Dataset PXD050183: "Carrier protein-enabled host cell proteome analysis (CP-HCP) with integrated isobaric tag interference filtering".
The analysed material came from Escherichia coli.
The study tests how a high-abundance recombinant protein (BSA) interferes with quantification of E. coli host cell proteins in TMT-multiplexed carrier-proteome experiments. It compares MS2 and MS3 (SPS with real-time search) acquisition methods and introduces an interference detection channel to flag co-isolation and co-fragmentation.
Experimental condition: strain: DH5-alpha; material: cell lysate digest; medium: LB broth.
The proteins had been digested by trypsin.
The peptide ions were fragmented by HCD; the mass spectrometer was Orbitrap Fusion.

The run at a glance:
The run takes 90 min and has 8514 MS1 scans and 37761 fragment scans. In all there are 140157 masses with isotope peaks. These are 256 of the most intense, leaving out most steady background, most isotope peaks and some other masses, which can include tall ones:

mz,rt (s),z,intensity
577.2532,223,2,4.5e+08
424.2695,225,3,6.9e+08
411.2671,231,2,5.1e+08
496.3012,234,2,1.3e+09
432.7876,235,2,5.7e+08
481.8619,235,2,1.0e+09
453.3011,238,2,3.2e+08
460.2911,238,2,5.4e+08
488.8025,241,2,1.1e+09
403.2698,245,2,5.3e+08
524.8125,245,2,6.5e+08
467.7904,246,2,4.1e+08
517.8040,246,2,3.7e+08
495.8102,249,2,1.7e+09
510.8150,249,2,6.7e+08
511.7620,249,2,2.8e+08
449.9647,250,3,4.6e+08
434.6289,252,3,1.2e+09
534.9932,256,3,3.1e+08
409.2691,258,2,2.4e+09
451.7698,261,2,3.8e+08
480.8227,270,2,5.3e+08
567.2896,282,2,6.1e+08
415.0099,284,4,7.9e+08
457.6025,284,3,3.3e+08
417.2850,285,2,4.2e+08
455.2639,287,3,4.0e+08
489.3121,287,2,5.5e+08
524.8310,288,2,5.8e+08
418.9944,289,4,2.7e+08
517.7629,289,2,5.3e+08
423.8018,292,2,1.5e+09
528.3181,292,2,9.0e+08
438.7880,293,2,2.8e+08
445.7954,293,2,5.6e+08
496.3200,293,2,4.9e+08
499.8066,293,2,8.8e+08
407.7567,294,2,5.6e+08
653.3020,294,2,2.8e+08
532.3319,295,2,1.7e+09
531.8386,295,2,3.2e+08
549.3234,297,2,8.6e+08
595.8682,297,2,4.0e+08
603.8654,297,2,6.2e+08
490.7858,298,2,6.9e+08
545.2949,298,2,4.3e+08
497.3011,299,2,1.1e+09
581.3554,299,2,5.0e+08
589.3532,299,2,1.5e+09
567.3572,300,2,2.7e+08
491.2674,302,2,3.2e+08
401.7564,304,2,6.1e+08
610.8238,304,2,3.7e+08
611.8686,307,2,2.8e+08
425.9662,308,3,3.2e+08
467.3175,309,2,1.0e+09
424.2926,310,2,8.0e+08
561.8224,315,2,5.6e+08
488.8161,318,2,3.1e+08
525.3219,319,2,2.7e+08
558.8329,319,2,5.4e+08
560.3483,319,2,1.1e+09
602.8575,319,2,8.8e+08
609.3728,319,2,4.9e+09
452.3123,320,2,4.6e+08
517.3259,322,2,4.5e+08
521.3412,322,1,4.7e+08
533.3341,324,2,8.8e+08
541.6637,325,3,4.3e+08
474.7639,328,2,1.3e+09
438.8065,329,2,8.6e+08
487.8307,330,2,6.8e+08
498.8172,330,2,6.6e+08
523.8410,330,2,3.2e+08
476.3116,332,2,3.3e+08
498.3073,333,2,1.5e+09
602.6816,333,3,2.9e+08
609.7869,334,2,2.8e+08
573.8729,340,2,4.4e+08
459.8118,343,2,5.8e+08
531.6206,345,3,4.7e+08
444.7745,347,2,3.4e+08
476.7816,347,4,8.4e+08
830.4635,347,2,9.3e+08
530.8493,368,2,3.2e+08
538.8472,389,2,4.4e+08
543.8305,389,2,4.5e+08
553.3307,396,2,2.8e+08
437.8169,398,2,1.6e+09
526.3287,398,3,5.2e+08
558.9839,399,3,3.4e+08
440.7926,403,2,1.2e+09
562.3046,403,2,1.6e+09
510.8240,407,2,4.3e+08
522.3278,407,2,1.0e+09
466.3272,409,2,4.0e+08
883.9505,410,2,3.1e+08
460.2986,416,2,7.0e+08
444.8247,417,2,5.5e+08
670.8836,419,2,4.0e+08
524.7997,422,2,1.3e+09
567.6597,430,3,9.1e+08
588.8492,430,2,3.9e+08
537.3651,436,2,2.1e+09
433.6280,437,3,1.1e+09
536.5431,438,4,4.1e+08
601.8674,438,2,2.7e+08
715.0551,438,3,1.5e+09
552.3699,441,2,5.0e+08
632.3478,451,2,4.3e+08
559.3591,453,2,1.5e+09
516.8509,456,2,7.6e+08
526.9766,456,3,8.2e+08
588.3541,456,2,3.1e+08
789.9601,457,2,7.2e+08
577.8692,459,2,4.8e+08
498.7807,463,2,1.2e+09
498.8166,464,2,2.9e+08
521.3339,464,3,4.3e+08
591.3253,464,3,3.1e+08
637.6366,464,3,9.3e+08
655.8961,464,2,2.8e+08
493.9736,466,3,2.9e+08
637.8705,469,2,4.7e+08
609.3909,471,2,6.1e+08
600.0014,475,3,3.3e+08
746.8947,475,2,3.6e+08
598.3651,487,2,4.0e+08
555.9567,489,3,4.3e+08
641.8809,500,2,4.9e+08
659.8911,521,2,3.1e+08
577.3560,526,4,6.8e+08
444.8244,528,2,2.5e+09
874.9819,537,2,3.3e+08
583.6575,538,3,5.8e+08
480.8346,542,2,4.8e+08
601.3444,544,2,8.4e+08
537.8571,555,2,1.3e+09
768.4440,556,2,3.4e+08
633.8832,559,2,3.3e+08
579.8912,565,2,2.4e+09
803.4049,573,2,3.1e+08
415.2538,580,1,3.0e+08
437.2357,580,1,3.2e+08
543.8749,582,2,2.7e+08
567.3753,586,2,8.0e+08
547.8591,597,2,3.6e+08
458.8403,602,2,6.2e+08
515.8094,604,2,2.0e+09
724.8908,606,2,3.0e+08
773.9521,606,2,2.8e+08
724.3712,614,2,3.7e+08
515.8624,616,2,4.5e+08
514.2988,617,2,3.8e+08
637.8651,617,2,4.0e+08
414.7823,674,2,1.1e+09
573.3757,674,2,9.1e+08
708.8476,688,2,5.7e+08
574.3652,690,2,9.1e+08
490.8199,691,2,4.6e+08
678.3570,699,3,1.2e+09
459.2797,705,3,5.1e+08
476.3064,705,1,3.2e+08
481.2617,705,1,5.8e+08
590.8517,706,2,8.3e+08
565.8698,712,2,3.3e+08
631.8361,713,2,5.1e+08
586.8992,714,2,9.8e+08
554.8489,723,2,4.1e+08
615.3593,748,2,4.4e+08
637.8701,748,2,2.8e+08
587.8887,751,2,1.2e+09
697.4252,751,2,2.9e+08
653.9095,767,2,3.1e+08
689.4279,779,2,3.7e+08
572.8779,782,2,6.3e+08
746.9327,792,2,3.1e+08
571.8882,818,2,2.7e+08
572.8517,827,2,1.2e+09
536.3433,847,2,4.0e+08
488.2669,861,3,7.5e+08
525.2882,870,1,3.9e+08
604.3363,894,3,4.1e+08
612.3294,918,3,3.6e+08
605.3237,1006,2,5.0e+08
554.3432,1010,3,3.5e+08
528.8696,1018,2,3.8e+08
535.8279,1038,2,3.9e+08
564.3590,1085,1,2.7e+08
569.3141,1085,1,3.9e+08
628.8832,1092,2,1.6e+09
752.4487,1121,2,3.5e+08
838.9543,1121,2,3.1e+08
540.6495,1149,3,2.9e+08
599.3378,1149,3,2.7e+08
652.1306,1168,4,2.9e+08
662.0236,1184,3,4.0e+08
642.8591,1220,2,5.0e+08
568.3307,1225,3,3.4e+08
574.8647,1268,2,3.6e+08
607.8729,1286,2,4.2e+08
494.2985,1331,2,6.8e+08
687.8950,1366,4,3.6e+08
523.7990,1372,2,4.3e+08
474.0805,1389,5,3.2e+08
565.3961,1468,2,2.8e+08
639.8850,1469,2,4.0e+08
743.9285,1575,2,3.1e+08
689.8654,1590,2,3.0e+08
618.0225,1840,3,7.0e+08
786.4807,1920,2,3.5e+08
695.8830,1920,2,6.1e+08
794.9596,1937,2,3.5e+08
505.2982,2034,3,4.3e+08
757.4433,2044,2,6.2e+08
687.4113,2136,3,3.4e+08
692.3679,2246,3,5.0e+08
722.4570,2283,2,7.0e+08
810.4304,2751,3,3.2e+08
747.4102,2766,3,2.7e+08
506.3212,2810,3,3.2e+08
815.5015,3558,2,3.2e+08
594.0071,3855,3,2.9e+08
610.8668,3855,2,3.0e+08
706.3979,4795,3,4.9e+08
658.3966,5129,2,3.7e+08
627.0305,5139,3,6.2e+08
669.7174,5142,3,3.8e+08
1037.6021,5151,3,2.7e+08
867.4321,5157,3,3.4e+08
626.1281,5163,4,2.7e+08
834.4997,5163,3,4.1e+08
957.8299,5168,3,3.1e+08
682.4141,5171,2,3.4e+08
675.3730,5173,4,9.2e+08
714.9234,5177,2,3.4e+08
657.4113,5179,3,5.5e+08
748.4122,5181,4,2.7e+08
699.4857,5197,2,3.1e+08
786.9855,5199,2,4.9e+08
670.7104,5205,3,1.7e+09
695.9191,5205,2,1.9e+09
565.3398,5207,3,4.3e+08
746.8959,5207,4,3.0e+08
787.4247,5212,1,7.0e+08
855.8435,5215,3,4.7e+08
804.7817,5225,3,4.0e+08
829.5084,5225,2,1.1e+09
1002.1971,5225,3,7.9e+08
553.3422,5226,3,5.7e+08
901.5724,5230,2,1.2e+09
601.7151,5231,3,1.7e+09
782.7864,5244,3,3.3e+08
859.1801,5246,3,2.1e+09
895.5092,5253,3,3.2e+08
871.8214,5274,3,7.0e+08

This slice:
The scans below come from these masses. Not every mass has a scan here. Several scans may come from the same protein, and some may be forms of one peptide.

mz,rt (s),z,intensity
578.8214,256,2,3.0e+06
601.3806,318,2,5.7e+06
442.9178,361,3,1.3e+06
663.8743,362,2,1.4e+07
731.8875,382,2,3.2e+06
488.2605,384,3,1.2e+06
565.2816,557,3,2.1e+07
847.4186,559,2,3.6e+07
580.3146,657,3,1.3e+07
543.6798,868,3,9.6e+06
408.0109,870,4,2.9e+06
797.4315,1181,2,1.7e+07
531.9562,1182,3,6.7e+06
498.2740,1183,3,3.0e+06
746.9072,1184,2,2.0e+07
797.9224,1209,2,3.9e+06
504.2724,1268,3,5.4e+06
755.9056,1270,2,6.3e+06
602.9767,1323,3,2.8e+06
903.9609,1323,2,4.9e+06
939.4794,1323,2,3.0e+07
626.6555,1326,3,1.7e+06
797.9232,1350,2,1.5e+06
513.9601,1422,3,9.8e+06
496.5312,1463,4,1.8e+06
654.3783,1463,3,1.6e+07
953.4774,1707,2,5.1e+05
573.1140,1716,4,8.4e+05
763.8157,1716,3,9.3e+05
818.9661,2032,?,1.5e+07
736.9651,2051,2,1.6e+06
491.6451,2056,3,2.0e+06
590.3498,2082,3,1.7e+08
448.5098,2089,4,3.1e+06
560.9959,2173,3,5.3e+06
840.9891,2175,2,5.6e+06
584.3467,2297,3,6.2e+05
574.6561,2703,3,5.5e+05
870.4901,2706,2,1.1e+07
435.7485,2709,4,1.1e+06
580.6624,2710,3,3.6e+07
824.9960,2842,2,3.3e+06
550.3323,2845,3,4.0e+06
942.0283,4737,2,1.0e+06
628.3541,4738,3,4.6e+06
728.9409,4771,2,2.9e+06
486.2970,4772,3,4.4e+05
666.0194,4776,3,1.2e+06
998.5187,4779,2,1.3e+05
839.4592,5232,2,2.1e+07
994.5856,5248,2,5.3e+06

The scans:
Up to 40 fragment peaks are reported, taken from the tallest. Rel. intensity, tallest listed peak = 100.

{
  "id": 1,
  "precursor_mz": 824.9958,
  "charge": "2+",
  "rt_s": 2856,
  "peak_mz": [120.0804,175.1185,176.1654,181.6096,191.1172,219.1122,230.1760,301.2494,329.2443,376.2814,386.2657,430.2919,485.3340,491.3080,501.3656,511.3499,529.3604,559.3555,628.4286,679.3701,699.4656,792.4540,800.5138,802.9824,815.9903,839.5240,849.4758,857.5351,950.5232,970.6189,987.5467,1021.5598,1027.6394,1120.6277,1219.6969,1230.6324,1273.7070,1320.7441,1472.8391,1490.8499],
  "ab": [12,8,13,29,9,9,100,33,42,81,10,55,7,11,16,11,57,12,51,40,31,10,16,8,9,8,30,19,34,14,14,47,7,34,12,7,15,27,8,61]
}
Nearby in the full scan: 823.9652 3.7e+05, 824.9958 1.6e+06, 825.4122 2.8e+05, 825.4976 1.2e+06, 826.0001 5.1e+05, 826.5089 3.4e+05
Suggested sequence: (+229.16)-VTVVATGIGMDK(+229.16)
Est. probability: 0.99
Marked peaks:
ion	m/z
a1	301.2494
b1	329.2443
y1	376.2814
b2	430.2919
y2	491.3080
a3	501.3656
b3-18	511.3499
b3	529.3604
b4	628.4286
y4	679.3701
b5	699.4656
y5	792.4540
b6	800.5138
prec-18^2+	815.9903
b7-18	839.5240
y6	849.4758
b7	857.5351
y7	950.5232
b8	970.6189
y8	1021.5598
b9	1027.6394
y9	1120.6277
y10	1219.6969
b11	1273.7070
y11	1320.7441

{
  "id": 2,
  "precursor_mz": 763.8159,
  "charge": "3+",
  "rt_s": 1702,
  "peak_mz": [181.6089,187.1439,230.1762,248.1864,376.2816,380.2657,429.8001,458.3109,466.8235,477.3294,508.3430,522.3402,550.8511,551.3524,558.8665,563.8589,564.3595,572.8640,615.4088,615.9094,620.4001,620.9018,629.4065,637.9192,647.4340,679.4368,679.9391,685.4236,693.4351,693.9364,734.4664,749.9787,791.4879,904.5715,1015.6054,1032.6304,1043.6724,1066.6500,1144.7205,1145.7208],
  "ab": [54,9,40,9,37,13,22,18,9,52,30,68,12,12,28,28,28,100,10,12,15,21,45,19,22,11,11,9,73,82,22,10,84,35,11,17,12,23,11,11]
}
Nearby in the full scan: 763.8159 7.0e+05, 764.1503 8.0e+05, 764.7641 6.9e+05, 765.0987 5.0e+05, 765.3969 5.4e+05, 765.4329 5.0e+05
Suggested sequence: (+229.16)-K(+229.16)TAVGQTIQIGSGITK(+229.16)
Est. probability: 0.99
Marked peaks:
ion	m/z
y1	376.2816
b3^2+	380.2657
b4^2+	429.8001
b5^2+	458.3109
y2	477.3294
b6^2+	522.3402
b7-18^2+	563.8589
y9-18^2+	564.3595
b7^2+	572.8640
b8-18^2+	620.4001
b8-17^2+	620.9018
b8^2+	629.4065
y4	647.4340
b9^2+	693.4351
b9^2+ M+1	693.9364
y5	734.4664
b10^2+	749.9787
y6	791.4879
y7	904.5715
y8-17	1015.6054
y8	1032.6304
b6	1043.6724
b7	1144.7205
y9	1145.7208

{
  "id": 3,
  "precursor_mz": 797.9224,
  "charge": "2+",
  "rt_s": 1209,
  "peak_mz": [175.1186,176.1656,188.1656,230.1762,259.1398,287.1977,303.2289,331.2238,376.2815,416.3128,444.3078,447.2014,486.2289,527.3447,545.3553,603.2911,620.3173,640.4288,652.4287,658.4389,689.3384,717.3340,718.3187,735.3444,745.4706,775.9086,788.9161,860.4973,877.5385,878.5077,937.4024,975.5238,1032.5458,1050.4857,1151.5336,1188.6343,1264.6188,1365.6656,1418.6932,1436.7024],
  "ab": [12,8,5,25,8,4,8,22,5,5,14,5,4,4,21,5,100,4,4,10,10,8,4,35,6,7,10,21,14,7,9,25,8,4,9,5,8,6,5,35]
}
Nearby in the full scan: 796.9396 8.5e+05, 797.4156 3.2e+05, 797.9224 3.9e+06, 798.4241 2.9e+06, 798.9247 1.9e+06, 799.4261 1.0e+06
Suggested sequence: (+229.16)-TLTISDN(+0.98)GVGMTR
Est. probability: 0.99
Marked peaks:
ion	m/z
y1	175.1186
y2-17	259.1398
a1	303.2289
b1	331.2238
a2	416.3128
b2	444.3078
y4-17	447.2014
b3-18	527.3447
b3	545.3553
y6-17	603.2911
y6	620.3173
b4-18	640.4288
b4	658.4389
y7-18	717.3340
y7-17	718.3187
y7	735.3444
b5	745.4706
prec-18^2+	788.9161
b6	860.4973
y9	937.4024
b7	975.5238
b8	1032.5458
y10	1050.4857
y11	1151.5336
b10	1188.6343
y12	1264.6188

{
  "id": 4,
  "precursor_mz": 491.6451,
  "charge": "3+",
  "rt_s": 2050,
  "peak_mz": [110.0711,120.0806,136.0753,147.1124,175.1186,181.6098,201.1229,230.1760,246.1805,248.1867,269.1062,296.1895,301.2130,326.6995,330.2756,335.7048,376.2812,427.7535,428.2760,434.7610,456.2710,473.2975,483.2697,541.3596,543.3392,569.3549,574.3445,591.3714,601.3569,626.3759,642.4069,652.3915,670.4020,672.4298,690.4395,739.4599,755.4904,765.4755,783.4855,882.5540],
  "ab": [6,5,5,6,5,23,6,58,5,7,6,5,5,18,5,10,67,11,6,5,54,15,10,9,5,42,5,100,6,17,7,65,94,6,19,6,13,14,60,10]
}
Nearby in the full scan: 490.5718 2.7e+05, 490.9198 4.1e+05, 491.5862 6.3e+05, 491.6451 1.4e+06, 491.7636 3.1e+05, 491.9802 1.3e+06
Suggested sequence: (+229.16)-PEITLVTNK(+229.16)
Est. probability: 0.99
Marked peaks:
ion	m/z
y3^2+	296.1895
y1	376.2812
a2	428.2760
b2	456.2710
y2-17	473.2975
a3	541.3596
b3	569.3549
y3-17	574.3445
y3	591.3714
a4	642.4069
b4-18	652.3915
b4	670.4020
y4-18	672.4298
y4	690.4395
a5	755.4904
b5-18	765.4755
b5	783.4855
b6	882.5540

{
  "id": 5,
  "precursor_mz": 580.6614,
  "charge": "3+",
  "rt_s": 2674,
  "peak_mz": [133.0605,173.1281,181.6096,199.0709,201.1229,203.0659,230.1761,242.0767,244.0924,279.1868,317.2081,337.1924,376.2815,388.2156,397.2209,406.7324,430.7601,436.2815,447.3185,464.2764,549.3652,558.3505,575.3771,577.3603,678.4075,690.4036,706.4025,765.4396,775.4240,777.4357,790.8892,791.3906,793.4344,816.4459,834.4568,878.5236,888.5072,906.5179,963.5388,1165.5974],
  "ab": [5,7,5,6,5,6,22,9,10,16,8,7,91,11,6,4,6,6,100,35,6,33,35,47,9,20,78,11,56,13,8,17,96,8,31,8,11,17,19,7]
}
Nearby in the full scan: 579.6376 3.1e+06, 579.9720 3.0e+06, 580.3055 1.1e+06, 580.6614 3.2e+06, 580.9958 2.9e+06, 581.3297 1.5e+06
Suggested sequence: (+229.16)-SFLESLGSDQAK(+229.16)
Est. probability: 0.99
Marked peaks:
ion	m/z
int(SL-28)	173.1281
int(SL)	201.1229
int(SD)	203.0659
int(DQ)	244.0924
b1	317.2081
y4-17^2+	337.1924
y1	376.2815
a2	436.2815
y2	447.3185
b2	464.2764
a3	549.3652
y3-17	558.3505
y3	575.3771
b3	577.3603
a4	678.4075
y4	690.4036
b4	706.4025
a5	765.4396
b5-18	775.4240
y5	777.4357
b5	793.4344
y6-18	816.4459
y6	834.4568
a6	878.5236
b6-18	888.5072
b6	906.5179
b7	963.5388
b9	1165.5974

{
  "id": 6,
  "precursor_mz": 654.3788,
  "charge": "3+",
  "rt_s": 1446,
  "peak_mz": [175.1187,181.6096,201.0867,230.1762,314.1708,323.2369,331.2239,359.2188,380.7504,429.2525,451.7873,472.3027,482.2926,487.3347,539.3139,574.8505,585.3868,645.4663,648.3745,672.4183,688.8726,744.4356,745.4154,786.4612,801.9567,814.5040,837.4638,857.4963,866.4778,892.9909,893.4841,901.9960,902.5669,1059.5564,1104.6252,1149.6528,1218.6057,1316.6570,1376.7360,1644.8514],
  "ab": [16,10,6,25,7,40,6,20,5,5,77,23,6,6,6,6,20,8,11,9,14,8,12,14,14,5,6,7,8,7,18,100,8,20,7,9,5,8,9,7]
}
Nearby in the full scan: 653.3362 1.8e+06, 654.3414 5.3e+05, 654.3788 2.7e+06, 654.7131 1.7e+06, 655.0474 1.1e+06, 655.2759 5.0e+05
Suggested sequence: (+229.16)-ELISNASDAADK(+229.16)LR
Est. probability: 0.99
Marked peaks:
ion	m/z
y1	175.1187
y3^2+	323.2369
a1	331.2239
b1	359.2188
y4^2+	380.7504
y6^2+	451.7873
b2	472.3027
b3	585.3868
y3	645.4663
prec-18^3+	648.3745
b4	672.4183
y11^2+	688.8726
y12^2+	745.4154
b5	786.4612
y13^2+	801.9567
y5-17	814.5040
b12^2+	837.4638
b6	857.4963
y6	902.5669
b8	1059.5564
y8	1104.6252
b11	1316.6570
y11	1376.7360

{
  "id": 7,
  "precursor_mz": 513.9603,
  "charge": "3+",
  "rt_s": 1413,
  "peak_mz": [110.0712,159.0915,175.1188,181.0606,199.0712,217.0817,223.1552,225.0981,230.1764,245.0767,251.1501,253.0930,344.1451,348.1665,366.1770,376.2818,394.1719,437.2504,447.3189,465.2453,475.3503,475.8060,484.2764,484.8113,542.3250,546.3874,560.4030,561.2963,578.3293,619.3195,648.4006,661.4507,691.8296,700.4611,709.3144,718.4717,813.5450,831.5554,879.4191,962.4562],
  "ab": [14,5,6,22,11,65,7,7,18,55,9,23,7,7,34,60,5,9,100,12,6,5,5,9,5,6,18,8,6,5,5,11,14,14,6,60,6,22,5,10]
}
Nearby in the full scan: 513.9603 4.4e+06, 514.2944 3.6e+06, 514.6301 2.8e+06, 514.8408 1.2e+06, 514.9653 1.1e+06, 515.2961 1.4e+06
Suggested sequence: DEVIDHLGTIAK(+229.16)
Est. probability: 0.99
Marked peaks:
ion	m/z
imm H	110.0712
a2	217.0817
int(HL-28)	223.1552
int(DH-28)	225.0981
b2	245.0767
int(HL)	251.1501
int(DH)	253.0930
b3	344.1451
int(IDH)	366.1770
y1	376.2818
y2	447.3189
int(VIDH)	465.2453
y7-18^2+	475.8060
y7^2+	484.8113
y8^2+	542.3250
y3	560.4030
y10^2+	648.4006
y4	661.4507
y5-18	700.4611
b6	709.3144
y5	718.4717
y6-18	813.5450
y6	831.5554
b8	879.4191
b9-18	962.4562

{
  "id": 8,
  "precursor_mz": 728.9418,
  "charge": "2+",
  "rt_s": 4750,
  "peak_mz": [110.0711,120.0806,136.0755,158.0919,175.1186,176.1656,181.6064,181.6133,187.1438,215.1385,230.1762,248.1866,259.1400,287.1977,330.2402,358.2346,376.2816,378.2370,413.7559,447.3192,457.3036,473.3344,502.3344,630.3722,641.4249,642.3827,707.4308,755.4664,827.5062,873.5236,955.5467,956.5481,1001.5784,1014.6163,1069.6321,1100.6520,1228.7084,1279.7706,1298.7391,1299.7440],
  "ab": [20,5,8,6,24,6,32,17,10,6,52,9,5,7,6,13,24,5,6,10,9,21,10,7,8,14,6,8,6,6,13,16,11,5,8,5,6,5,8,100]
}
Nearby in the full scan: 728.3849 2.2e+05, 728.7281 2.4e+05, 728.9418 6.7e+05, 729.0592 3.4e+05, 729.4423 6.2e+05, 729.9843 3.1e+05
Suggested sequence: (+229.16)-GAVQGIAELITR
Est. probability: 0.99
Marked peaks:
ion	m/z
y1-17	158.0919
y1	175.1186
y2-17	259.1400
b1	287.1977
a2	330.2402
b2	358.2346
b3	457.3036
y4	502.3344
b5	642.3827
b6	755.4664
b8	955.5467

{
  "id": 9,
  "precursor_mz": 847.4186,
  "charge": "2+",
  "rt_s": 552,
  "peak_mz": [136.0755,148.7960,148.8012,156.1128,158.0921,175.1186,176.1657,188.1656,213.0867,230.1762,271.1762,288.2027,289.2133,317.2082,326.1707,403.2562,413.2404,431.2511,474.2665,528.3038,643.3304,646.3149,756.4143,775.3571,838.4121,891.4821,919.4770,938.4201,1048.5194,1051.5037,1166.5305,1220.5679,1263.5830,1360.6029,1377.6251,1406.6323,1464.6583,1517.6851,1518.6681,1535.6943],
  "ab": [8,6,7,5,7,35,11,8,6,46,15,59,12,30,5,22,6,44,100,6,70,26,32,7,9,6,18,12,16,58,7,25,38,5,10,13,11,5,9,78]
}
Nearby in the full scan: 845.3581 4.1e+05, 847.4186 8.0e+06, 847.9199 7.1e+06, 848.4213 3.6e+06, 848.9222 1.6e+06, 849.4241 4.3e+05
Suggested sequence: (+229.16)-SNPDLYEGDGELR
Est. probability: 0.99
Marked peaks:
ion	m/z
imm Y	136.0755
y1-17	158.0921
y1	175.1186
int(PD)	213.0867
y2-17	271.1762
y2	288.2027
int(PDL)	326.1707
y4	474.2665
b4	643.3304
y6	646.3149
b5	756.4143
y7	775.3571
prec-18^2+	838.4121
a6	891.4821
b6	919.4770
y8	938.4201
b7	1048.5194
y9	1051.5037
y10	1166.5305
b9	1220.5679
y11	1263.5830
y12-17	1360.6029
y12	1377.6251
b11	1406.6323

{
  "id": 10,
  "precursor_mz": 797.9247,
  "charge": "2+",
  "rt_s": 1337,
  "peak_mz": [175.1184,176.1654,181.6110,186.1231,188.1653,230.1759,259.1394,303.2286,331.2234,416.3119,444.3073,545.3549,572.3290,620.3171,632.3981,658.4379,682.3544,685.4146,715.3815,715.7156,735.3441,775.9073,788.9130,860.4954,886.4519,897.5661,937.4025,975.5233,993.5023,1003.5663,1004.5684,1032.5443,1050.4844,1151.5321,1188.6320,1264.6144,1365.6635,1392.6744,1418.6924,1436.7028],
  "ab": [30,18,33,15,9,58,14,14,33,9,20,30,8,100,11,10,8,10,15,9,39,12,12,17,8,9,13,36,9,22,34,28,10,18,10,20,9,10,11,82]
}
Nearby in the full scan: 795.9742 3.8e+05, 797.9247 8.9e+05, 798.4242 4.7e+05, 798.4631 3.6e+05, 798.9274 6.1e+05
Same precursor as scan 3, but 2 min later. Recurring here: that scan's b10, y1, y6, y7, y9, y10, y11 and y12.
Suggested sequence: (+229.16)-TLTISDN(+0.98)GVGMTR
Est. probability: 0.99
Marked peaks:
ion	m/z
y1	175.1184
y2-17	259.1394
a1	303.2286
b1	331.2234
a2	416.3119
b2	444.3073
b3	545.3549
y6	620.3171
b4	658.4379
y7	735.3441
prec-18^2+	788.9130
b6	860.4954
y9	937.4025
b7	975.5233
b8	1032.5443
y10	1050.4844
y11	1151.5321
b10	1188.6320
y12	1264.6144

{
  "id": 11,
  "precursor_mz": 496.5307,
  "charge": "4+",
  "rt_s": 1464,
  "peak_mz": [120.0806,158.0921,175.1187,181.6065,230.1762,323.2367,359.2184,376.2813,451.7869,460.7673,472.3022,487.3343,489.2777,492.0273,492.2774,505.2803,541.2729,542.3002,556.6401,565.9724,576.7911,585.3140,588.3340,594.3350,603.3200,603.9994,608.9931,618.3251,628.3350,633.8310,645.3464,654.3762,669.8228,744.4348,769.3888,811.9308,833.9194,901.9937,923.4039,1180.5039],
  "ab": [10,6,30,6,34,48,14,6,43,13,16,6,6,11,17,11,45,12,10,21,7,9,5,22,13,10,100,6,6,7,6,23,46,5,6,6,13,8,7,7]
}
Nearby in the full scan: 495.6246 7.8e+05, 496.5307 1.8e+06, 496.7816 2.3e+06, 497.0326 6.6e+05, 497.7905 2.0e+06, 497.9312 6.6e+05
Suggested sequence: no reliable match

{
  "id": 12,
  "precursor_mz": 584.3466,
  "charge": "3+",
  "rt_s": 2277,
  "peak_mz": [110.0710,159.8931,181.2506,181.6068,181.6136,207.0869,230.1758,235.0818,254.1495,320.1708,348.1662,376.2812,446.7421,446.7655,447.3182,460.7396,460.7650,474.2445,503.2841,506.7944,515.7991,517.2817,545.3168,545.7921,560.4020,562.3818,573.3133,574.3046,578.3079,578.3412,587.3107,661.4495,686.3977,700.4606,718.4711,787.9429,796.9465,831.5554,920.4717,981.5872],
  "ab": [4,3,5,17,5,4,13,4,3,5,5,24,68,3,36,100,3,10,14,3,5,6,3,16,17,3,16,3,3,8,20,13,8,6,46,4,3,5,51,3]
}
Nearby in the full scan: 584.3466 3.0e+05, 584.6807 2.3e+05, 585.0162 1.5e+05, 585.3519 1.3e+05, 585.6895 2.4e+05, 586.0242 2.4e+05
Compared with scan 7, the neutral mass is about 211.16 Da heavier. The peaks in common include that scan's y1, y2, y3, y4, y5 and y6. Moved by the same mass: that scan's b6 to 920.4717.
Suggested sequence: (+229.16)-DEVID(-18.01)HLGTIAK(+229.16)
Est. probability: 0.90
Marked peaks:
ion	m/z
imm H	110.0710
int(ID(-18.01)H)	348.1662
y1	376.2812
y2	447.3182
b6^2+	460.7396
b2	474.2445
b7^2+	517.2817
a3	545.3168
b8^2+	545.7921
y3	560.4020
b3	573.3133
prec-18^3+	578.3412
b9-18^2+	587.3107
y4	661.4495
b4	686.3977
y5-18	700.4606
y5	718.4711
y6	831.5554
b6	920.4717

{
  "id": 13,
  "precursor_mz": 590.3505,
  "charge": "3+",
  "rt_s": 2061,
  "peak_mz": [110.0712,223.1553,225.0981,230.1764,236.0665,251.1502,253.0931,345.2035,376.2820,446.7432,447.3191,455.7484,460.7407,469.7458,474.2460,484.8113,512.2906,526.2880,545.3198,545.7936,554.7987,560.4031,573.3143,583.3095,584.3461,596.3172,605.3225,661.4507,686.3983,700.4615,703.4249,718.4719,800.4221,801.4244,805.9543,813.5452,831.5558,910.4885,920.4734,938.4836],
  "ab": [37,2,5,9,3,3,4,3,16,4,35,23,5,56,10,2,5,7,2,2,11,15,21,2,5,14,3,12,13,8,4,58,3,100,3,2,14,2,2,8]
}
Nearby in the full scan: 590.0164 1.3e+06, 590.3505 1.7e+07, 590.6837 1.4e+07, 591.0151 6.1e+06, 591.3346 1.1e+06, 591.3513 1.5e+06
Against scan 7, the neutral mass is about 229.17 Da heavier. The peaks in common include scan 7's y1, y2, y3, y4, y5, y6 and y7^2+. Shifted by that mass: that scan's b2 to 474.2460, b3 to 573.3143, b6 to 938.4836.
Suggested sequence: (+229.16)-DEVIDHLGTIAK(+229.16)
Est. probability: 0.99
Marked peaks:
ion	m/z
imm H	110.0712
int(HL-28)	223.1553
int(DH-28)	225.0981
int(HL)	251.1502
int(DH)	253.0931
b1	345.2035
y1	376.2820
y2	447.3191
b6-18^2+	460.7407
b6^2+	469.7458
b2	474.2460
y7^2+	484.8113
b7^2+	526.2880
a3	545.3198
b8-18^2+	545.7936
b8^2+	554.7987
y3	560.4031
b3	573.3143
prec-18^3+	584.3461
b9-18^2+	596.3172
b9^2+	605.3225
y4	661.4507
b4	686.3983
y5-18	700.4615
y5	718.4719
b5	801.4244
y6-18	813.5452
y6	831.5558
a6	910.4885
b6-18	920.4734
b6	938.4836

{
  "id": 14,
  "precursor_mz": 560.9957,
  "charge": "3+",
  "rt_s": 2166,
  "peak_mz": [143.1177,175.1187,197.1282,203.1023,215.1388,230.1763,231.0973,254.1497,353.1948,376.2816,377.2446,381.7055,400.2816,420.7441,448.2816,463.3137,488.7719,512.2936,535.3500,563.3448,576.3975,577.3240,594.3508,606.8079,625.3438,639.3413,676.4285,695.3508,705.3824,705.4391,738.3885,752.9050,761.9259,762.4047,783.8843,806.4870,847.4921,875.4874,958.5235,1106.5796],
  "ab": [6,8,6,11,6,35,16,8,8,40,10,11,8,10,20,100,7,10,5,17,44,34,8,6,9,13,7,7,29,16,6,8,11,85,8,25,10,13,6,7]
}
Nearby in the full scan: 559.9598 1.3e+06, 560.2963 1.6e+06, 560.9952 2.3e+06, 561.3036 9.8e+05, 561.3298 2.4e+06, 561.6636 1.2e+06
Suggested sequence: (+229.16)-FAEQGITELSK(+229.16)
Est. probability: 0.99
Marked peaks:
ion	m/z
y1	376.2816
b1	377.2446
b2	448.2816
y2	463.3137
y3	576.3975
b3	577.3240
b4	705.3824
y4	705.4391
b5	762.4047
y5	806.4870
a6	847.4921
b6	875.4874
b7-18	958.5235

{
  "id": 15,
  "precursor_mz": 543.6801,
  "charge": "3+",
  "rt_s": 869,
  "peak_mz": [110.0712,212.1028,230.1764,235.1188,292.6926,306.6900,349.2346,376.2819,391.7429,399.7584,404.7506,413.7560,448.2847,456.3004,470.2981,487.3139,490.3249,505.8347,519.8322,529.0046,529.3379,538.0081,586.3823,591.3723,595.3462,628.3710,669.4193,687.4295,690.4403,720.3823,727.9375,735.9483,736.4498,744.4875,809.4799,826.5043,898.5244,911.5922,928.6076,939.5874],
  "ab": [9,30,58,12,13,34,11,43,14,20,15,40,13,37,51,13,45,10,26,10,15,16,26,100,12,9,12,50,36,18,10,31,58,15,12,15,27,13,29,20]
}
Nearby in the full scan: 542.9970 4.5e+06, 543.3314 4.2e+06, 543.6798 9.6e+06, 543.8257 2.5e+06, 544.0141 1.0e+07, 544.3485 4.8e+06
Relative to scan 4, the neutral mass is about 156.11 Da heavier. Shared peaks include scan 4's y1, y3 and y4. Shifted by that mass: scan 4's b4 to 826.5043 (b5 here), b5 to 939.5874 (b6 here).
Suggested sequence: (+229.16)-RPEITLVTNK(+229.16)
Est. probability: 0.99
Marked peaks:
ion	m/z
b3^2+	306.6900
y1	376.2819
b5-18^2+	404.7506
b5^2+	413.7560
b6^2+	470.2981
y2	490.3249
b7^2+	519.8322
prec-17^3+	538.0081
y3	591.3723
b3-17	595.3462
y4	690.4403
b5-17	809.4799
b5	826.5043
a6	911.5922
b6	939.5874

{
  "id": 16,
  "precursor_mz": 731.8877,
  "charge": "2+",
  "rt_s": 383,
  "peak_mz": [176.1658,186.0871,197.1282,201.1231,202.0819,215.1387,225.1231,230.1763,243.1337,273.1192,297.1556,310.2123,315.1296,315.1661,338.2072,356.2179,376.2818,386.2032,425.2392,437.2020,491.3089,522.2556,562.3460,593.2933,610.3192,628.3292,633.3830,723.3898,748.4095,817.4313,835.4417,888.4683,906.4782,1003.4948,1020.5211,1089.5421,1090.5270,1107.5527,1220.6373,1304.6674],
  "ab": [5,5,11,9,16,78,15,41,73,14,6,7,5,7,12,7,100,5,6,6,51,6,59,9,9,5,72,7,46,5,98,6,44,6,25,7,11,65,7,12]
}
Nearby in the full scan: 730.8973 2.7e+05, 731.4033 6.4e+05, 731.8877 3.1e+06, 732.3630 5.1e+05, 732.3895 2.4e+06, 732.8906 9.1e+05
Suggested sequence: ELISNASDAADK(+229.16)
Est. probability: 0.99
Marked peaks:
ion	m/z
int(NA)	186.0871
int(IS)	201.1231
int(SN)	202.0819
a2	215.1387
b2-18	225.1231
b2	243.1337
int(SNA)	273.1192
int(ISN-18)	297.1556
int(ISN)	315.1661
b3-18	338.2072
b3	356.2179
y1	376.2818
int(ISNA)	386.2032
b4-18	425.2392
y2	491.3089
y3	562.3460
b6-18	610.3192
b6	628.3292
y4	633.3830
y5	748.4095
y6-18	817.4313
y6	835.4417
y7-18	888.4683
y7	906.4782
y8-17	1003.4948
y8	1020.5211
y9-18	1089.5421
y9-17	1090.5270
y9	1107.5527
y10	1220.6373

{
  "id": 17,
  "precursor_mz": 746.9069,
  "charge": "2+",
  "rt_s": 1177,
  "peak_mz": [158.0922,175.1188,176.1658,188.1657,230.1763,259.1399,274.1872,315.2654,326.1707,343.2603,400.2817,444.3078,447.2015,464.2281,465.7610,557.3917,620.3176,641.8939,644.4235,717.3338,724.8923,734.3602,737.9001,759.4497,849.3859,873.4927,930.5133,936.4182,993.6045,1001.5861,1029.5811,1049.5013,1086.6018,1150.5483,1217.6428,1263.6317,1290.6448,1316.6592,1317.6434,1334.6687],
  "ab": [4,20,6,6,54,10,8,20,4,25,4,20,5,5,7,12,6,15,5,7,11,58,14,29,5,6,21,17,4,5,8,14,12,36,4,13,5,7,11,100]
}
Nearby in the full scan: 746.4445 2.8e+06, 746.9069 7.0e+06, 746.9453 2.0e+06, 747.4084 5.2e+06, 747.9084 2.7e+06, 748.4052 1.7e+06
Compared with scan 3, the neutral mass is about 102.03 Da lighter. Shared peaks include that scan's y1 and y6. Moved by the same mass: that scan's b7 to 873.4927 (b6 here), b8 to 930.5133 (b7 here), b10 to 1086.6018 (b9 here), y11 to 1049.5013 (y10 here).
Suggested sequence: (+229.16)-LTISDNGVGMTR
Est. probability: 0.99
Marked peaks:
ion	m/z
y1-17	158.0922
y1	175.1188
y2-17	259.1399
a1	315.2654
b1	343.2603
b2	444.3078
y4-17	447.2015
y4	464.2281
b3	557.3917
y6	620.3176
b4	644.4235
y7-17	717.3338
y7	734.3602
prec-18^2+	737.9001
b5	759.4497
y8	849.3859
b6	873.4927
b7	930.5133
y9	936.4182
a8	1001.5861
b8	1029.5811
y10	1049.5013
b9	1086.6018
y11	1150.5483
b10	1217.6428

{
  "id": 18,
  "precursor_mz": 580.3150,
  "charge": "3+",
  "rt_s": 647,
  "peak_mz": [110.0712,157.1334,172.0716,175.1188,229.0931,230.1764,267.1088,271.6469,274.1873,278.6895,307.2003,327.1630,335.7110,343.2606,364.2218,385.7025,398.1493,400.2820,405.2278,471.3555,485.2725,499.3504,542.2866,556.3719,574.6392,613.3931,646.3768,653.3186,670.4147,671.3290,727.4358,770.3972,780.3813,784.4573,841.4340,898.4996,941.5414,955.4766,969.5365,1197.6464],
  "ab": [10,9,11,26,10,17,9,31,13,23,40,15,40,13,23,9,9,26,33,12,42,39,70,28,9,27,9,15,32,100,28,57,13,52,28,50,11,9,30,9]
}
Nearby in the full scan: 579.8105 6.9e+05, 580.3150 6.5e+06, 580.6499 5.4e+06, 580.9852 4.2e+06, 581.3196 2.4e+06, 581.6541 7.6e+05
Suggested sequence: (+229.16)-IGVGGGGGNAVEHMVR
Est. probability: 0.99
Marked peaks:
ion	m/z
imm H	110.0712
int(GN)	172.0716
y1	175.1188
int(GGN)	229.0931
int(EH)	267.1088
y4^2+	271.6469
y2	274.1873
y5-18^2+	327.1630
b1	343.2606
y6^2+	385.7025
int(EHM)	398.1493
b2	400.2820
y3	405.2278
a3	471.3555
b3	499.3504
y4	542.2866
b4	556.3719
prec-17^3+	574.6392
b5	613.3931
y5-18	653.3186
b6	670.4147
y5	671.3290
b7	727.4358
y6	770.3972
b8	784.4573
y7	841.4340
b9	898.4996
a10	941.5414
y8	955.4766
b10	969.5365
b12	1197.6464

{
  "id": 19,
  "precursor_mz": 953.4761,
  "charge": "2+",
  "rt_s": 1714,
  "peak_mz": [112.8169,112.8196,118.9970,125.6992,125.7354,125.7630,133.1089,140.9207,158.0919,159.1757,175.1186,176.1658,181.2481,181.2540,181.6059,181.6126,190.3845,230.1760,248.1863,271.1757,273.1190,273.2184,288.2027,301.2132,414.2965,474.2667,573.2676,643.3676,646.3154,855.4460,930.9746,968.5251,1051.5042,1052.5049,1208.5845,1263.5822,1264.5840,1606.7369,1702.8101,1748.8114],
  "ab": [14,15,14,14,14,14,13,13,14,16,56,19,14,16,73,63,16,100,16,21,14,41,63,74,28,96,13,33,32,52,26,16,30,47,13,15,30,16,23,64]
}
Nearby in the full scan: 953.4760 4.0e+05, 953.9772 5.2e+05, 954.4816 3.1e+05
Compared with scan 9, this peptide measures about 212.12 Da heavier. Shared peaks include scan 9's y1, y2, y4, y6, y9 and y11. Moved by the same mass: that scan's b4 to 855.4460 (b6 here), b5 to 968.5251 (b7 here).
Suggested sequence: (+229.16)-ALS(+27.99)NPDLYEGDGELR
Est. probability: 0.90
Marked peaks:
ion	m/z
y1-17	158.0919
y1	175.1186
y2-17	271.1757
y2	288.2027
b2	414.2965
y4	474.2667
b4	643.3676
y6	646.3154
b6	855.4460
b7	968.5251
y9	1051.5042
y11	1263.5822

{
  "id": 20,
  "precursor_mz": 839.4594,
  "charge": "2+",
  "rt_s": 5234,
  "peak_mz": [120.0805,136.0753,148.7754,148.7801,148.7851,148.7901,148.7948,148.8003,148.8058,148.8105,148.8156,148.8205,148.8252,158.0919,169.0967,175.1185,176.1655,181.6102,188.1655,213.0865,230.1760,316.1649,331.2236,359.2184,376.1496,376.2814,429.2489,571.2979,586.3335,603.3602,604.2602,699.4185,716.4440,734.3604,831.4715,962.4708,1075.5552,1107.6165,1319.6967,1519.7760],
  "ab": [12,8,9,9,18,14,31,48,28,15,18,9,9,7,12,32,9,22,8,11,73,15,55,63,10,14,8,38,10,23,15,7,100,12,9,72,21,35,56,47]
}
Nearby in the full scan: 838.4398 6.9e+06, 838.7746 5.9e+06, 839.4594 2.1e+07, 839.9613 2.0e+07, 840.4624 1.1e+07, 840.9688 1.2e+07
Suggested sequence: (+229.16)-EPDYLDIPAFLR
Est. probability: 0.99
Marked peaks:
ion	m/z
imm F	120.0805
imm Y	136.0753
y1-17	158.0919
int(PA)	169.0967
y1	175.1185
int(PD)	213.0865
int(PAF)	316.1649
int(PDY)	376.1496
int(IPAF)	429.2489
b3	571.2979
y5-17	586.3335
y5	603.3602
int(PDYLD)	604.2602
y6-17	699.4185
y6	716.4440
b4	734.3604
y7	831.4715
b6	962.4708
b7	1075.5552
y9	1107.6165
y11	1319.6967

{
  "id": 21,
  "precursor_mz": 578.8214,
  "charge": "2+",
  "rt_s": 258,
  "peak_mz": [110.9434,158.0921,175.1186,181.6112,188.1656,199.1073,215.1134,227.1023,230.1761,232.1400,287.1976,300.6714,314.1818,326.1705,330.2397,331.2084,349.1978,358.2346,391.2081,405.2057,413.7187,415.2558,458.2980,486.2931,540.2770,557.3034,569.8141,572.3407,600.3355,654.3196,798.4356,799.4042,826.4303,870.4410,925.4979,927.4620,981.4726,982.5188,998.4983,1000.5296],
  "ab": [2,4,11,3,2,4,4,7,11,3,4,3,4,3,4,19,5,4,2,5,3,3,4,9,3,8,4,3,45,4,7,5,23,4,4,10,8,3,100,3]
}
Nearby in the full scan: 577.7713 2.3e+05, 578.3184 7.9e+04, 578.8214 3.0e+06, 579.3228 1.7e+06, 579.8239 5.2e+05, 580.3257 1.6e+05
Suggested sequence: (+229.16)-GAGANPEVGR
Est. probability: 0.99
Marked peaks:
ion	m/z
y1-17	158.0921
y1	175.1186
int(PE-28)	199.1073
y2-17	215.1134
int(PE)	227.1023
y2	232.1400
y3-17	314.1818
int(PEV)	326.1705
a2	330.2397
y3	331.2084
b2	358.2346
y8-18^2+	391.2081
b3	415.2558
b4	486.2931
y5-17	540.2770
y5	557.3034
prec-18^2+	569.8141
a5	572.3407
b5	600.3355
y6-17	654.3196
a7	798.4356
y8	799.4042
b7	826.4303
y9	870.4410
b8	925.4979
b9	982.5188

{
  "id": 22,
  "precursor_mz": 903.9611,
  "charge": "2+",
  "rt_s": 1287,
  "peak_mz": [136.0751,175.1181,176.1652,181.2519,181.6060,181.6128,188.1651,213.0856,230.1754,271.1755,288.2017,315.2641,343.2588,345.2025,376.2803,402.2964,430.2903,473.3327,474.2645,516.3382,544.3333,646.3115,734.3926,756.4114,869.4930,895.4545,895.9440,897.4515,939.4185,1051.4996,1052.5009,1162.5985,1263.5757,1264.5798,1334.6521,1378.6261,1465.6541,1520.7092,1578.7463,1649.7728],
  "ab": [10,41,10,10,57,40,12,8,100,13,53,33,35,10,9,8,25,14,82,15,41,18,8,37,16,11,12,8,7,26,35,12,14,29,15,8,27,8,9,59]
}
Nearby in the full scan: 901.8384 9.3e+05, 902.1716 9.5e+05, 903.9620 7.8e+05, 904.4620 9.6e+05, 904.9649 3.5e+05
Compared with scan 9, the neutral mass is about 113.09 Da heavier. The peaks in common include that scan's y1, y2, y4, y6, y9 and y11. Shifted by that mass: that scan's b4 to 756.4114 (b5 here), b5 to 869.4930 (b6 here).
Suggested sequence: (+229.16)-LSNPDLYEGDGELR
Est. probability: 0.99
Marked peaks:
ion	m/z
imm Y	136.0751
y1	175.1181
int(PD)	213.0856
y2-17	271.1755
y2	288.2017
a1	315.2641
b1	343.2588
a2	402.2964
b2	430.2903
y4	474.2645
a3	516.3382
b3	544.3333
y6	646.3115
b5	756.4114
b6	869.4930
prec-17^2+	895.4545
y9	1051.4996
y11	1263.5757

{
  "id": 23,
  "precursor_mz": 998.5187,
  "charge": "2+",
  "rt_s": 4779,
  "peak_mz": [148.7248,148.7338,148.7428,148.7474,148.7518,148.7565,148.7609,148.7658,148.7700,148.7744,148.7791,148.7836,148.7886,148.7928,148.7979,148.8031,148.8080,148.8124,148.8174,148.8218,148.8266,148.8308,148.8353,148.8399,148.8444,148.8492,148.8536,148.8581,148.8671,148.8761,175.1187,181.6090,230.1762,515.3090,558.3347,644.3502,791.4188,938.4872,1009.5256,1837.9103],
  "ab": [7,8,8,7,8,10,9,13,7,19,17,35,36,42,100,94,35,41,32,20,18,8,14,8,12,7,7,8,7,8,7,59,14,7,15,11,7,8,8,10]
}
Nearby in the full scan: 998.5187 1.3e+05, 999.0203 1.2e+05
Suggested sequence: (+229.16)-EGVEFFAVNTDAQALR
Est. probability: 0.85
Close rivals: another sequence or form - 0.15
Marked peaks:
ion	m/z
y1	175.1187
b3	515.3090
y5	558.3347
b4	644.3502
b5	791.4188
b6	938.4872
b7	1009.5256

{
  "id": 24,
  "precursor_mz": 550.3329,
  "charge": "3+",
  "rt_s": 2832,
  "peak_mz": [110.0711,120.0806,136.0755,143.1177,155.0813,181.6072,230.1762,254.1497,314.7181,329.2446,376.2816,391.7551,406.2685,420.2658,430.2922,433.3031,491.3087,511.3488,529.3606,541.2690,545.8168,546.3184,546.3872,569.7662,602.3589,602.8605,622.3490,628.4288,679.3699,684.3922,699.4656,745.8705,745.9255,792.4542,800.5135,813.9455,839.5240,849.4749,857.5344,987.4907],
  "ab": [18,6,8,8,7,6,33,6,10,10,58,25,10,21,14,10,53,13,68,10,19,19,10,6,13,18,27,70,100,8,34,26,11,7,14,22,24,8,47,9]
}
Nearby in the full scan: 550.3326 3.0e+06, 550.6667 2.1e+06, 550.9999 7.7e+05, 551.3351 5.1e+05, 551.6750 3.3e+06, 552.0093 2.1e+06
Same neutral mass as scan 1, in a different charge state and at about the same time. The peaks in common include that scan's b5, b6, b7, y1, y2, y4, y5 and y6.
Suggested sequence: (+229.16)-VTVVATGIGMDK(+229.16)
Est. probability: 0.99
Marked peaks:
ion	m/z
b1	329.2446
y1	376.2816
b2	430.2922
y2	491.3087
b3-18	511.3488
b3	529.3606
y3	622.3490
b4	628.4288
y4	679.3699
b5	699.4656
y5	792.4542
b6	800.5135
b7-18	839.5240
y6	849.4749
b7	857.5344

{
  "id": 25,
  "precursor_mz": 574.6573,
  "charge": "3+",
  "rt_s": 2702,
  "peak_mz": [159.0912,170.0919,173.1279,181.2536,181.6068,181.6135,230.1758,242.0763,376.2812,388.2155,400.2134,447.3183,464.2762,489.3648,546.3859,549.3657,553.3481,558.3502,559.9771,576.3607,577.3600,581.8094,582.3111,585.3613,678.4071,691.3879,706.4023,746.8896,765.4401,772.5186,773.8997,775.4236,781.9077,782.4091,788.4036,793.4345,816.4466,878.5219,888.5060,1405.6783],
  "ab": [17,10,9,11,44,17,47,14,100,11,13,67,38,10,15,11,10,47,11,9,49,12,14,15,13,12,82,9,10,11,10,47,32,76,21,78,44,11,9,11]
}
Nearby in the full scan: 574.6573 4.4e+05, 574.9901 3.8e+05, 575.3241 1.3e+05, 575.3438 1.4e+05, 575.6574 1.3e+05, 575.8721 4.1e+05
Suggested sequence: (+229.16)-SFLESLGSD(-18.01)QAK(+229.16)
Est. probability: 0.45
Close rivals: (+229.16)-SFLESLGS(-18.01)DQAK(+229.16) - 0.40
These differ only in where the modification sits.
Marked peaks, assuming the first:
ion	m/z
y1	376.2812
y6-17^2+	400.2134
y2	447.3183
b2	464.2762
a3	549.3657
y3-17	558.3502
b3	577.3600
a4	678.4071
b4	706.4023
a5	765.4401
b5-18	775.4236
b5	793.4345
y6	816.4466
b6-18	888.5060

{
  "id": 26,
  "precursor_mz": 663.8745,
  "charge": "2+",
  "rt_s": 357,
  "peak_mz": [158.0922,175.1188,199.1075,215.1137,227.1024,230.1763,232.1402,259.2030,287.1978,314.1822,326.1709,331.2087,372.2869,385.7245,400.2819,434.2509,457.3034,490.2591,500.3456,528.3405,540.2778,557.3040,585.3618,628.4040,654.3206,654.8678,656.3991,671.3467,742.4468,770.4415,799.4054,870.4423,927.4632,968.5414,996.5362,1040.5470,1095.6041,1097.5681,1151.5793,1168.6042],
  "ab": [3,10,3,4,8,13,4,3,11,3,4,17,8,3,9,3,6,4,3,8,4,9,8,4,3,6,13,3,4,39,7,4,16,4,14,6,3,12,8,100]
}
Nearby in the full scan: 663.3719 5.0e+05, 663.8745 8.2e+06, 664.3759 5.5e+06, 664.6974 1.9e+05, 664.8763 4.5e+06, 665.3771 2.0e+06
Against scan 21, this peptide measures about 170.11 Da heavier. Recurring here: that scan's y1, y2, y3, y5, y8 and y9. Moved by the same mass: scan 21's b4 to 656.3991 (b6 here), b5 to 770.4415 (b7 here), b7 to 996.5362 (b9 here), b8 to 1095.6041 (b10 here).
Suggested sequence: (+229.16)-GLGAGANPEVGR
Est. probability: 0.99
Marked peaks:
ion	m/z
y1-17	158.0922
y1	175.1188
int(PE-28)	199.1075
y2-17	215.1137
int(PE)	227.1024
y2	232.1402
y3-17	314.1822
int(PEV)	326.1709
y3	331.2087
y5-17	540.2778
y5	557.3040
y6-17	654.3206
prec-18^2+	654.8678
b6	656.3991
y6	671.3467
b7	770.4415
y8	799.4054
y9	870.4423
y10	927.4632
a9	968.5414
b9	996.5362
y11	1040.5470
b10	1095.6041

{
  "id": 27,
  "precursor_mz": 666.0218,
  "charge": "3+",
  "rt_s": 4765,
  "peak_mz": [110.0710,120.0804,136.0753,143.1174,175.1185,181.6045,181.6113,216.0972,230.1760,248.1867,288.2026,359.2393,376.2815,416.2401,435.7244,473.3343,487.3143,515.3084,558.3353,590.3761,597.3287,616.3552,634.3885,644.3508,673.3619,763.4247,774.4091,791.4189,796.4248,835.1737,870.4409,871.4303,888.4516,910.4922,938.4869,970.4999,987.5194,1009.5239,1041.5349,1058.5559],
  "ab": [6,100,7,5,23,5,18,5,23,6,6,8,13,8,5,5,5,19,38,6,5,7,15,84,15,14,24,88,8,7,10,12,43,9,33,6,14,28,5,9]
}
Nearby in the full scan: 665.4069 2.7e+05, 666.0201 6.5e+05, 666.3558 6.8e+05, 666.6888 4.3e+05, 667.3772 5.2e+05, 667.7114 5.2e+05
The same neutral mass as scan 23, at another charge and at about the same time. Recurring here: that scan's b4, b5, b6, b7, y1 and y5.
Suggested sequence: (+229.16)-EGVEFFAVNTDAQALR
Est. probability: 0.99
Marked peaks:
ion	m/z
imm F	120.0804
y1	175.1185
int(NT)	216.0972
y2	288.2026
y3	359.2393
y8-18^2+	435.7244
y5	558.3353
b4	644.3508
y6	673.3619
y7	774.4091
b5	791.4189
y8-18	870.4409
y8-17	871.4303
y8	888.4516
a6	910.4922
b6	938.4869
y9-17	970.4999
y9	987.5194
b7	1009.5239
y10-17	1041.5349
y10	1058.5559

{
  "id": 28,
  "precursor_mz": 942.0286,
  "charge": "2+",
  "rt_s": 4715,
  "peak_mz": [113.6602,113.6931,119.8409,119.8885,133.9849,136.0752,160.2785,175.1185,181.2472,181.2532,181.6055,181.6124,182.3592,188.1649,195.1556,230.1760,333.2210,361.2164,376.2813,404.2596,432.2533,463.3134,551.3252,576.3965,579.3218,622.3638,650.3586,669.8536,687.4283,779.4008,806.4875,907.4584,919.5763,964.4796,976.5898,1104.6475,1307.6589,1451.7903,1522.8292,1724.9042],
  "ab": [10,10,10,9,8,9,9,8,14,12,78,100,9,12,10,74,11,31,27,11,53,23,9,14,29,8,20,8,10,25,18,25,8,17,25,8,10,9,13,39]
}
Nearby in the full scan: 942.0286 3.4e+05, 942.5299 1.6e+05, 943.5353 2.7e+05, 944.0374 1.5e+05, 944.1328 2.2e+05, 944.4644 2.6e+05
Against scan 14, the neutral mass is about 202.08 Da heavier. Recurring here: scan 14's y1, y2, y3 and y5. Shifted by that mass: scan 14's b1 to 579.3218 (b3 here), b2 to 650.3586 (b4 here), b3 to 779.4008 (b5 here), b4 to 907.4584 (b6 here), b5 to 964.4796 (b7 here).
Suggested sequence: (+229.16)-MAFAEQGITELSK(+229.16)
Est. probability: 0.99
Marked peaks:
ion	m/z
a1	333.2210
b1	361.2164
y1	376.2813
a2	404.2596
b2	432.2533
y2	463.3134
a3	551.3252
y3	576.3965
b3	579.3218
a4	622.3638
b4	650.3586
y4-18	687.4283
b5	779.4008
y5	806.4875
b6	907.4584
y6	919.5763
b7	964.4796
y7	976.5898
y8	1104.6475
b10	1307.6589
y11	1451.7903
y12	1522.8292

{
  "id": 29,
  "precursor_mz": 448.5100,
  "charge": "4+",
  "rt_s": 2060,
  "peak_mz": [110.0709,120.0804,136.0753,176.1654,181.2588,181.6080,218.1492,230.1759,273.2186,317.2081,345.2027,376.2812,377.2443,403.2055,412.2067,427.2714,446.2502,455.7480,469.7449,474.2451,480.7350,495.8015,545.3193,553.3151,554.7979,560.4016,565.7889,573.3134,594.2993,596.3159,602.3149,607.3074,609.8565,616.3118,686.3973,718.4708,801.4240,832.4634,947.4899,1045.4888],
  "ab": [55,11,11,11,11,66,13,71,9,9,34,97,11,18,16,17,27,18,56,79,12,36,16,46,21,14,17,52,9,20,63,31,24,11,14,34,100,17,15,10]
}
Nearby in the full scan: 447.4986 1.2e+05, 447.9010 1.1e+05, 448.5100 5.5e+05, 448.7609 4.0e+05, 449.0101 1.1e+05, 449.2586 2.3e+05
Suggested sequence: unidentified

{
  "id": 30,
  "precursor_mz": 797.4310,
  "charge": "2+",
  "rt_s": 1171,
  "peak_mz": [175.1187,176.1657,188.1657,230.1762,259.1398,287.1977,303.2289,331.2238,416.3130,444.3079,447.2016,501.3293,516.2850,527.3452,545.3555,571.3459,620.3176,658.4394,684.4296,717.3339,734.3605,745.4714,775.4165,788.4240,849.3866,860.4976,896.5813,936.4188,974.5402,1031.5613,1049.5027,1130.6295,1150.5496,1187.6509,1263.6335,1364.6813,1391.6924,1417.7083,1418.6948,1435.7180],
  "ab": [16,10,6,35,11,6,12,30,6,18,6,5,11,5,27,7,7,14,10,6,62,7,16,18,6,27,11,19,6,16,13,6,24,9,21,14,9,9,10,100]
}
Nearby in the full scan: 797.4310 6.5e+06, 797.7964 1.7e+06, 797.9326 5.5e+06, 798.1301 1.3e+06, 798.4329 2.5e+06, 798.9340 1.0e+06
Relative to scan 3, the neutral mass is about 0.98 Da lighter. Shared peaks include that scan's b1, b2, b3, b4, b5, b6, y1 and y6. Shifted by that mass: scan 3's b7 to 974.5402, b8 to 1031.5613, b10 to 1187.6509, y7 to 734.3605, y9 to 936.4188.
Suggested sequence: (+229.16)-TLTISDNGVGMTR
Est. probability: 0.99
Marked peaks:
ion	m/z
y1	175.1187
y2-17	259.1398
a1	303.2289
b1	331.2238
a2	416.3130
b2	444.3079
y4-17	447.2016
b3-18	527.3452
b3	545.3555
y6	620.3176
b4	658.4394
y7-17	717.3339
y7	734.3605
b5	745.4714
prec-18^2+	788.4240
y8	849.3866
b6	860.4976
y9	936.4188
b7	974.5402
b8	1031.5613
y10	1049.5027
b9	1130.6295
y11	1150.5496
b10	1187.6509
y12	1263.6335

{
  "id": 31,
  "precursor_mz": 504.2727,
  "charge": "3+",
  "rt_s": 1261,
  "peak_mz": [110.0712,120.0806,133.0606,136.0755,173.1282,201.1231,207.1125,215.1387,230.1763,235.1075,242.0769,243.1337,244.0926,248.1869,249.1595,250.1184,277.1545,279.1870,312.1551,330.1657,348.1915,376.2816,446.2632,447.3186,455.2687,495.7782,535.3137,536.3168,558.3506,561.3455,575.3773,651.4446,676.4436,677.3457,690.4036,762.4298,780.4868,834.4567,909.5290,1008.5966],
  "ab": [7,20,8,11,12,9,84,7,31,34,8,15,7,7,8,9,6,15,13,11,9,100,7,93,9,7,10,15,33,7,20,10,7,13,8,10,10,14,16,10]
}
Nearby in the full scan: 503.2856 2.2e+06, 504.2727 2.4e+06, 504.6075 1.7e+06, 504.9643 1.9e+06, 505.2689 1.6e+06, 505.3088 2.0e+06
Relative to scan 5, the neutral mass is about 229.17 Da lighter. Recurring here: that scan's y1, y2, y3, y4 and y6. Shifted by that mass: that scan's b2 to 235.1075, b3 to 348.1915, b6 to 677.3457.
Suggested sequence: SFLESLGSDQAK(+229.16)
Est. probability: 0.99
Marked peaks:
ion	m/z
imm F	120.0806
int(SL-28)	173.1282
int(SL)	201.1231
a2	207.1125
int(LE-28)	215.1387
b2	235.1075
int(LE)	243.1337
int(DQ)	244.0926
int(LES-18)	312.1551
int(LES)	330.1657
b3	348.1915
y1	376.2816
y2	447.3186
y3-17	558.3506
y3	575.3773
b6	677.3457
y4	690.4036
y6	834.4567

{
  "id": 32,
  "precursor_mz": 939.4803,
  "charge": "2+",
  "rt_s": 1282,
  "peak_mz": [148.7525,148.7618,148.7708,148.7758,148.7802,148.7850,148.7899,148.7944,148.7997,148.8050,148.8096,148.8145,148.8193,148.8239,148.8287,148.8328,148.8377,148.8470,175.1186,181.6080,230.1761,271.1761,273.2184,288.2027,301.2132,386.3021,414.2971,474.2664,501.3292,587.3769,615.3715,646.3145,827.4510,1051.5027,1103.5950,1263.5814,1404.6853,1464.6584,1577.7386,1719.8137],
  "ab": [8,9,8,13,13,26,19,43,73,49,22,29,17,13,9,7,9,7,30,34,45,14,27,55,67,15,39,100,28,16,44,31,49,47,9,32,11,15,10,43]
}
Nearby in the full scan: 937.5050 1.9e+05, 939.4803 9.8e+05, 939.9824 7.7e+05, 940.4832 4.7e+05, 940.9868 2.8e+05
Compared with scan 19, this peptide measures about 27.99 Da lighter. Shared peaks include scan 19's y1, y2, y4, y6, y9 and y11. Shifted by that mass: that scan's b4 to 615.3715, b6 to 827.4510.
Suggested sequence: (+229.16)-ALSNPDLYEGDGELR
Est. probability: 0.99
Marked peaks:
ion	m/z
y1	175.1186
y2-17	271.1761
y2	288.2027
y4	474.2664
b3	501.3292
b4	615.3715
y6	646.3145
b6	827.4510
y9	1051.5027
b8	1103.5950
y11	1263.5814
b11	1404.6853
y13	1464.6584
y14	1577.7386

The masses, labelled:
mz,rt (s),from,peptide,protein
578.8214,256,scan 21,(+229.16)-GAGANPEVGR,ftsZ
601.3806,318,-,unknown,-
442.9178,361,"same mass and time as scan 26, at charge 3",(+229.16)-GLGAGANPEVGR,ftsZ
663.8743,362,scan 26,(+229.16)-GLGAGANPEVGR,ftsZ
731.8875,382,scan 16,ELISNASDAADK(+229.16),htpG
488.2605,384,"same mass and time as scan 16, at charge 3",ELISNASDAADK(+229.16),htpG
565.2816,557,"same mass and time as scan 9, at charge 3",(+229.16)-SNPDLYEGDGELR,htpG
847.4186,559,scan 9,(+229.16)-SNPDLYEGDGELR,htpG
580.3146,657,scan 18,(+229.16)-IGVGGGGGNAVEHMVR,ftsZ
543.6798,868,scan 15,(+229.16)-RPEITLVTNK(+229.16),ftsZ
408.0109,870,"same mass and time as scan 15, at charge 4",(+229.16)-RPEITLVTNK(+229.16),ftsZ
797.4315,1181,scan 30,(+229.16)-TLTISDNGVGMTR,htpG
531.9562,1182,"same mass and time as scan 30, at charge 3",(+229.16)-TLTISDNGVGMTR,htpG
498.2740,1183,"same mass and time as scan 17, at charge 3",(+229.16)-LTISDNGVGMTR,htpG
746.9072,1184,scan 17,(+229.16)-LTISDNGVGMTR,htpG
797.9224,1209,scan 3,(+229.16)-TLTISDN(+0.98)GVGMTR,htpG
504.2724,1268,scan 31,SFLESLGSDQAK(+229.16),htpG
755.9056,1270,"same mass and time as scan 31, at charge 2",SFLESLGSDQAK(+229.16),htpG
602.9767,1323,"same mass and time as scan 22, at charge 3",(+229.16)-LSNPDLYEGDGELR,htpG
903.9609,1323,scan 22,(+229.16)-LSNPDLYEGDGELR,htpG
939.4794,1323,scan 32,(+229.16)-ALSNPDLYEGDGELR,htpG
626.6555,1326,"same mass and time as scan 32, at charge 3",(+229.16)-ALSNPDLYEGDGELR,htpG
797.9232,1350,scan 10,(+229.16)-TLTISDN(+0.98)GVGMTR,htpG
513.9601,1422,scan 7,DEVIDHLGTIAK(+229.16),htpG
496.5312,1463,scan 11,unknown,-
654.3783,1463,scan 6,(+229.16)-ELISNASDAADK(+229.16)LR,htpG
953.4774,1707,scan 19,(+229.16)-ALS(+27.99)NPDLYEGDGELR,htpG
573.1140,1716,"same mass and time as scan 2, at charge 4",(+229.16)-K(+229.16)TAVGQTIQIGSGITK(+229.16),ftsZ
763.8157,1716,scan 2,(+229.16)-K(+229.16)TAVGQTIQIGSGITK(+229.16),ftsZ
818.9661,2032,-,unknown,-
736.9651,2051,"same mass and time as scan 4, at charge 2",(+229.16)-PEITLVTNK(+229.16),ftsZ
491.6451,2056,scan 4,(+229.16)-PEITLVTNK(+229.16),ftsZ
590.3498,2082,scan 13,(+229.16)-DEVIDHLGTIAK(+229.16),htpG
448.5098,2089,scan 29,unknown,-
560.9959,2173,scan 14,(+229.16)-FAEQGITELSK(+229.16),ftsZ
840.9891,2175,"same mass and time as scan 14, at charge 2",(+229.16)-FAEQGITELSK(+229.16),ftsZ
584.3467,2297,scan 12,(+229.16)-DEVID(-18.01)HLGTIAK(+229.16),htpG
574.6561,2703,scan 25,(+229.16)-SFLESLGSD(-18.01)QAK(+229.16) (site uncertain),htpG
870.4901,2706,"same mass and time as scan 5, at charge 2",(+229.16)-SFLESLGSDQAK(+229.16),htpG
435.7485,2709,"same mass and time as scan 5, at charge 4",(+229.16)-SFLESLGSDQAK(+229.16),htpG
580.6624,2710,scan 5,(+229.16)-SFLESLGSDQAK(+229.16),htpG
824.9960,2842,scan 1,(+229.16)-VTVVATGIGMDK(+229.16),ftsZ
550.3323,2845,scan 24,(+229.16)-VTVVATGIGMDK(+229.16),ftsZ
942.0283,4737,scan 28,(+229.16)-MAFAEQGITELSK(+229.16),ftsZ
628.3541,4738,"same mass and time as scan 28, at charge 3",(+229.16)-MAFAEQGITELSK(+229.16),ftsZ
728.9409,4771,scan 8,(+229.16)-GAVQGIAELITR,ftsZ
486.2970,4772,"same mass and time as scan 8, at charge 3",(+229.16)-GAVQGIAELITR,ftsZ
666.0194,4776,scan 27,(+229.16)-EGVEFFAVNTDAQALR,ftsZ
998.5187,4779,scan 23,(+229.16)-EGVEFFAVNTDAQALR,ftsZ
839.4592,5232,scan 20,(+229.16)-EPDYLDIPAFLR,ftsZ
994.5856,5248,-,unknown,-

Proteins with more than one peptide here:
- Scans 1, 2, 4, 8, 14, 15, 18, 20, 21, 23, 24, 26, 27 and 28: 12 peptides of Cell division protein FtsZ (ftsZ, P0A9A8). These scans cover residues 16-31, 35-78, 143-155, 191-202, 308-329 and 368-379 of its 383 residues.
- Scans 3, 5, 6, 7, 9, 10, 12, 13, 16, 17, 19, 22, 25, 30, 31 and 32: 9 peptides of Chaperone protein HtpG (htpG, P0A6Z5). These scans cover residues 34-47, 50-64, 75-99 and 104-115 of its 624 residues.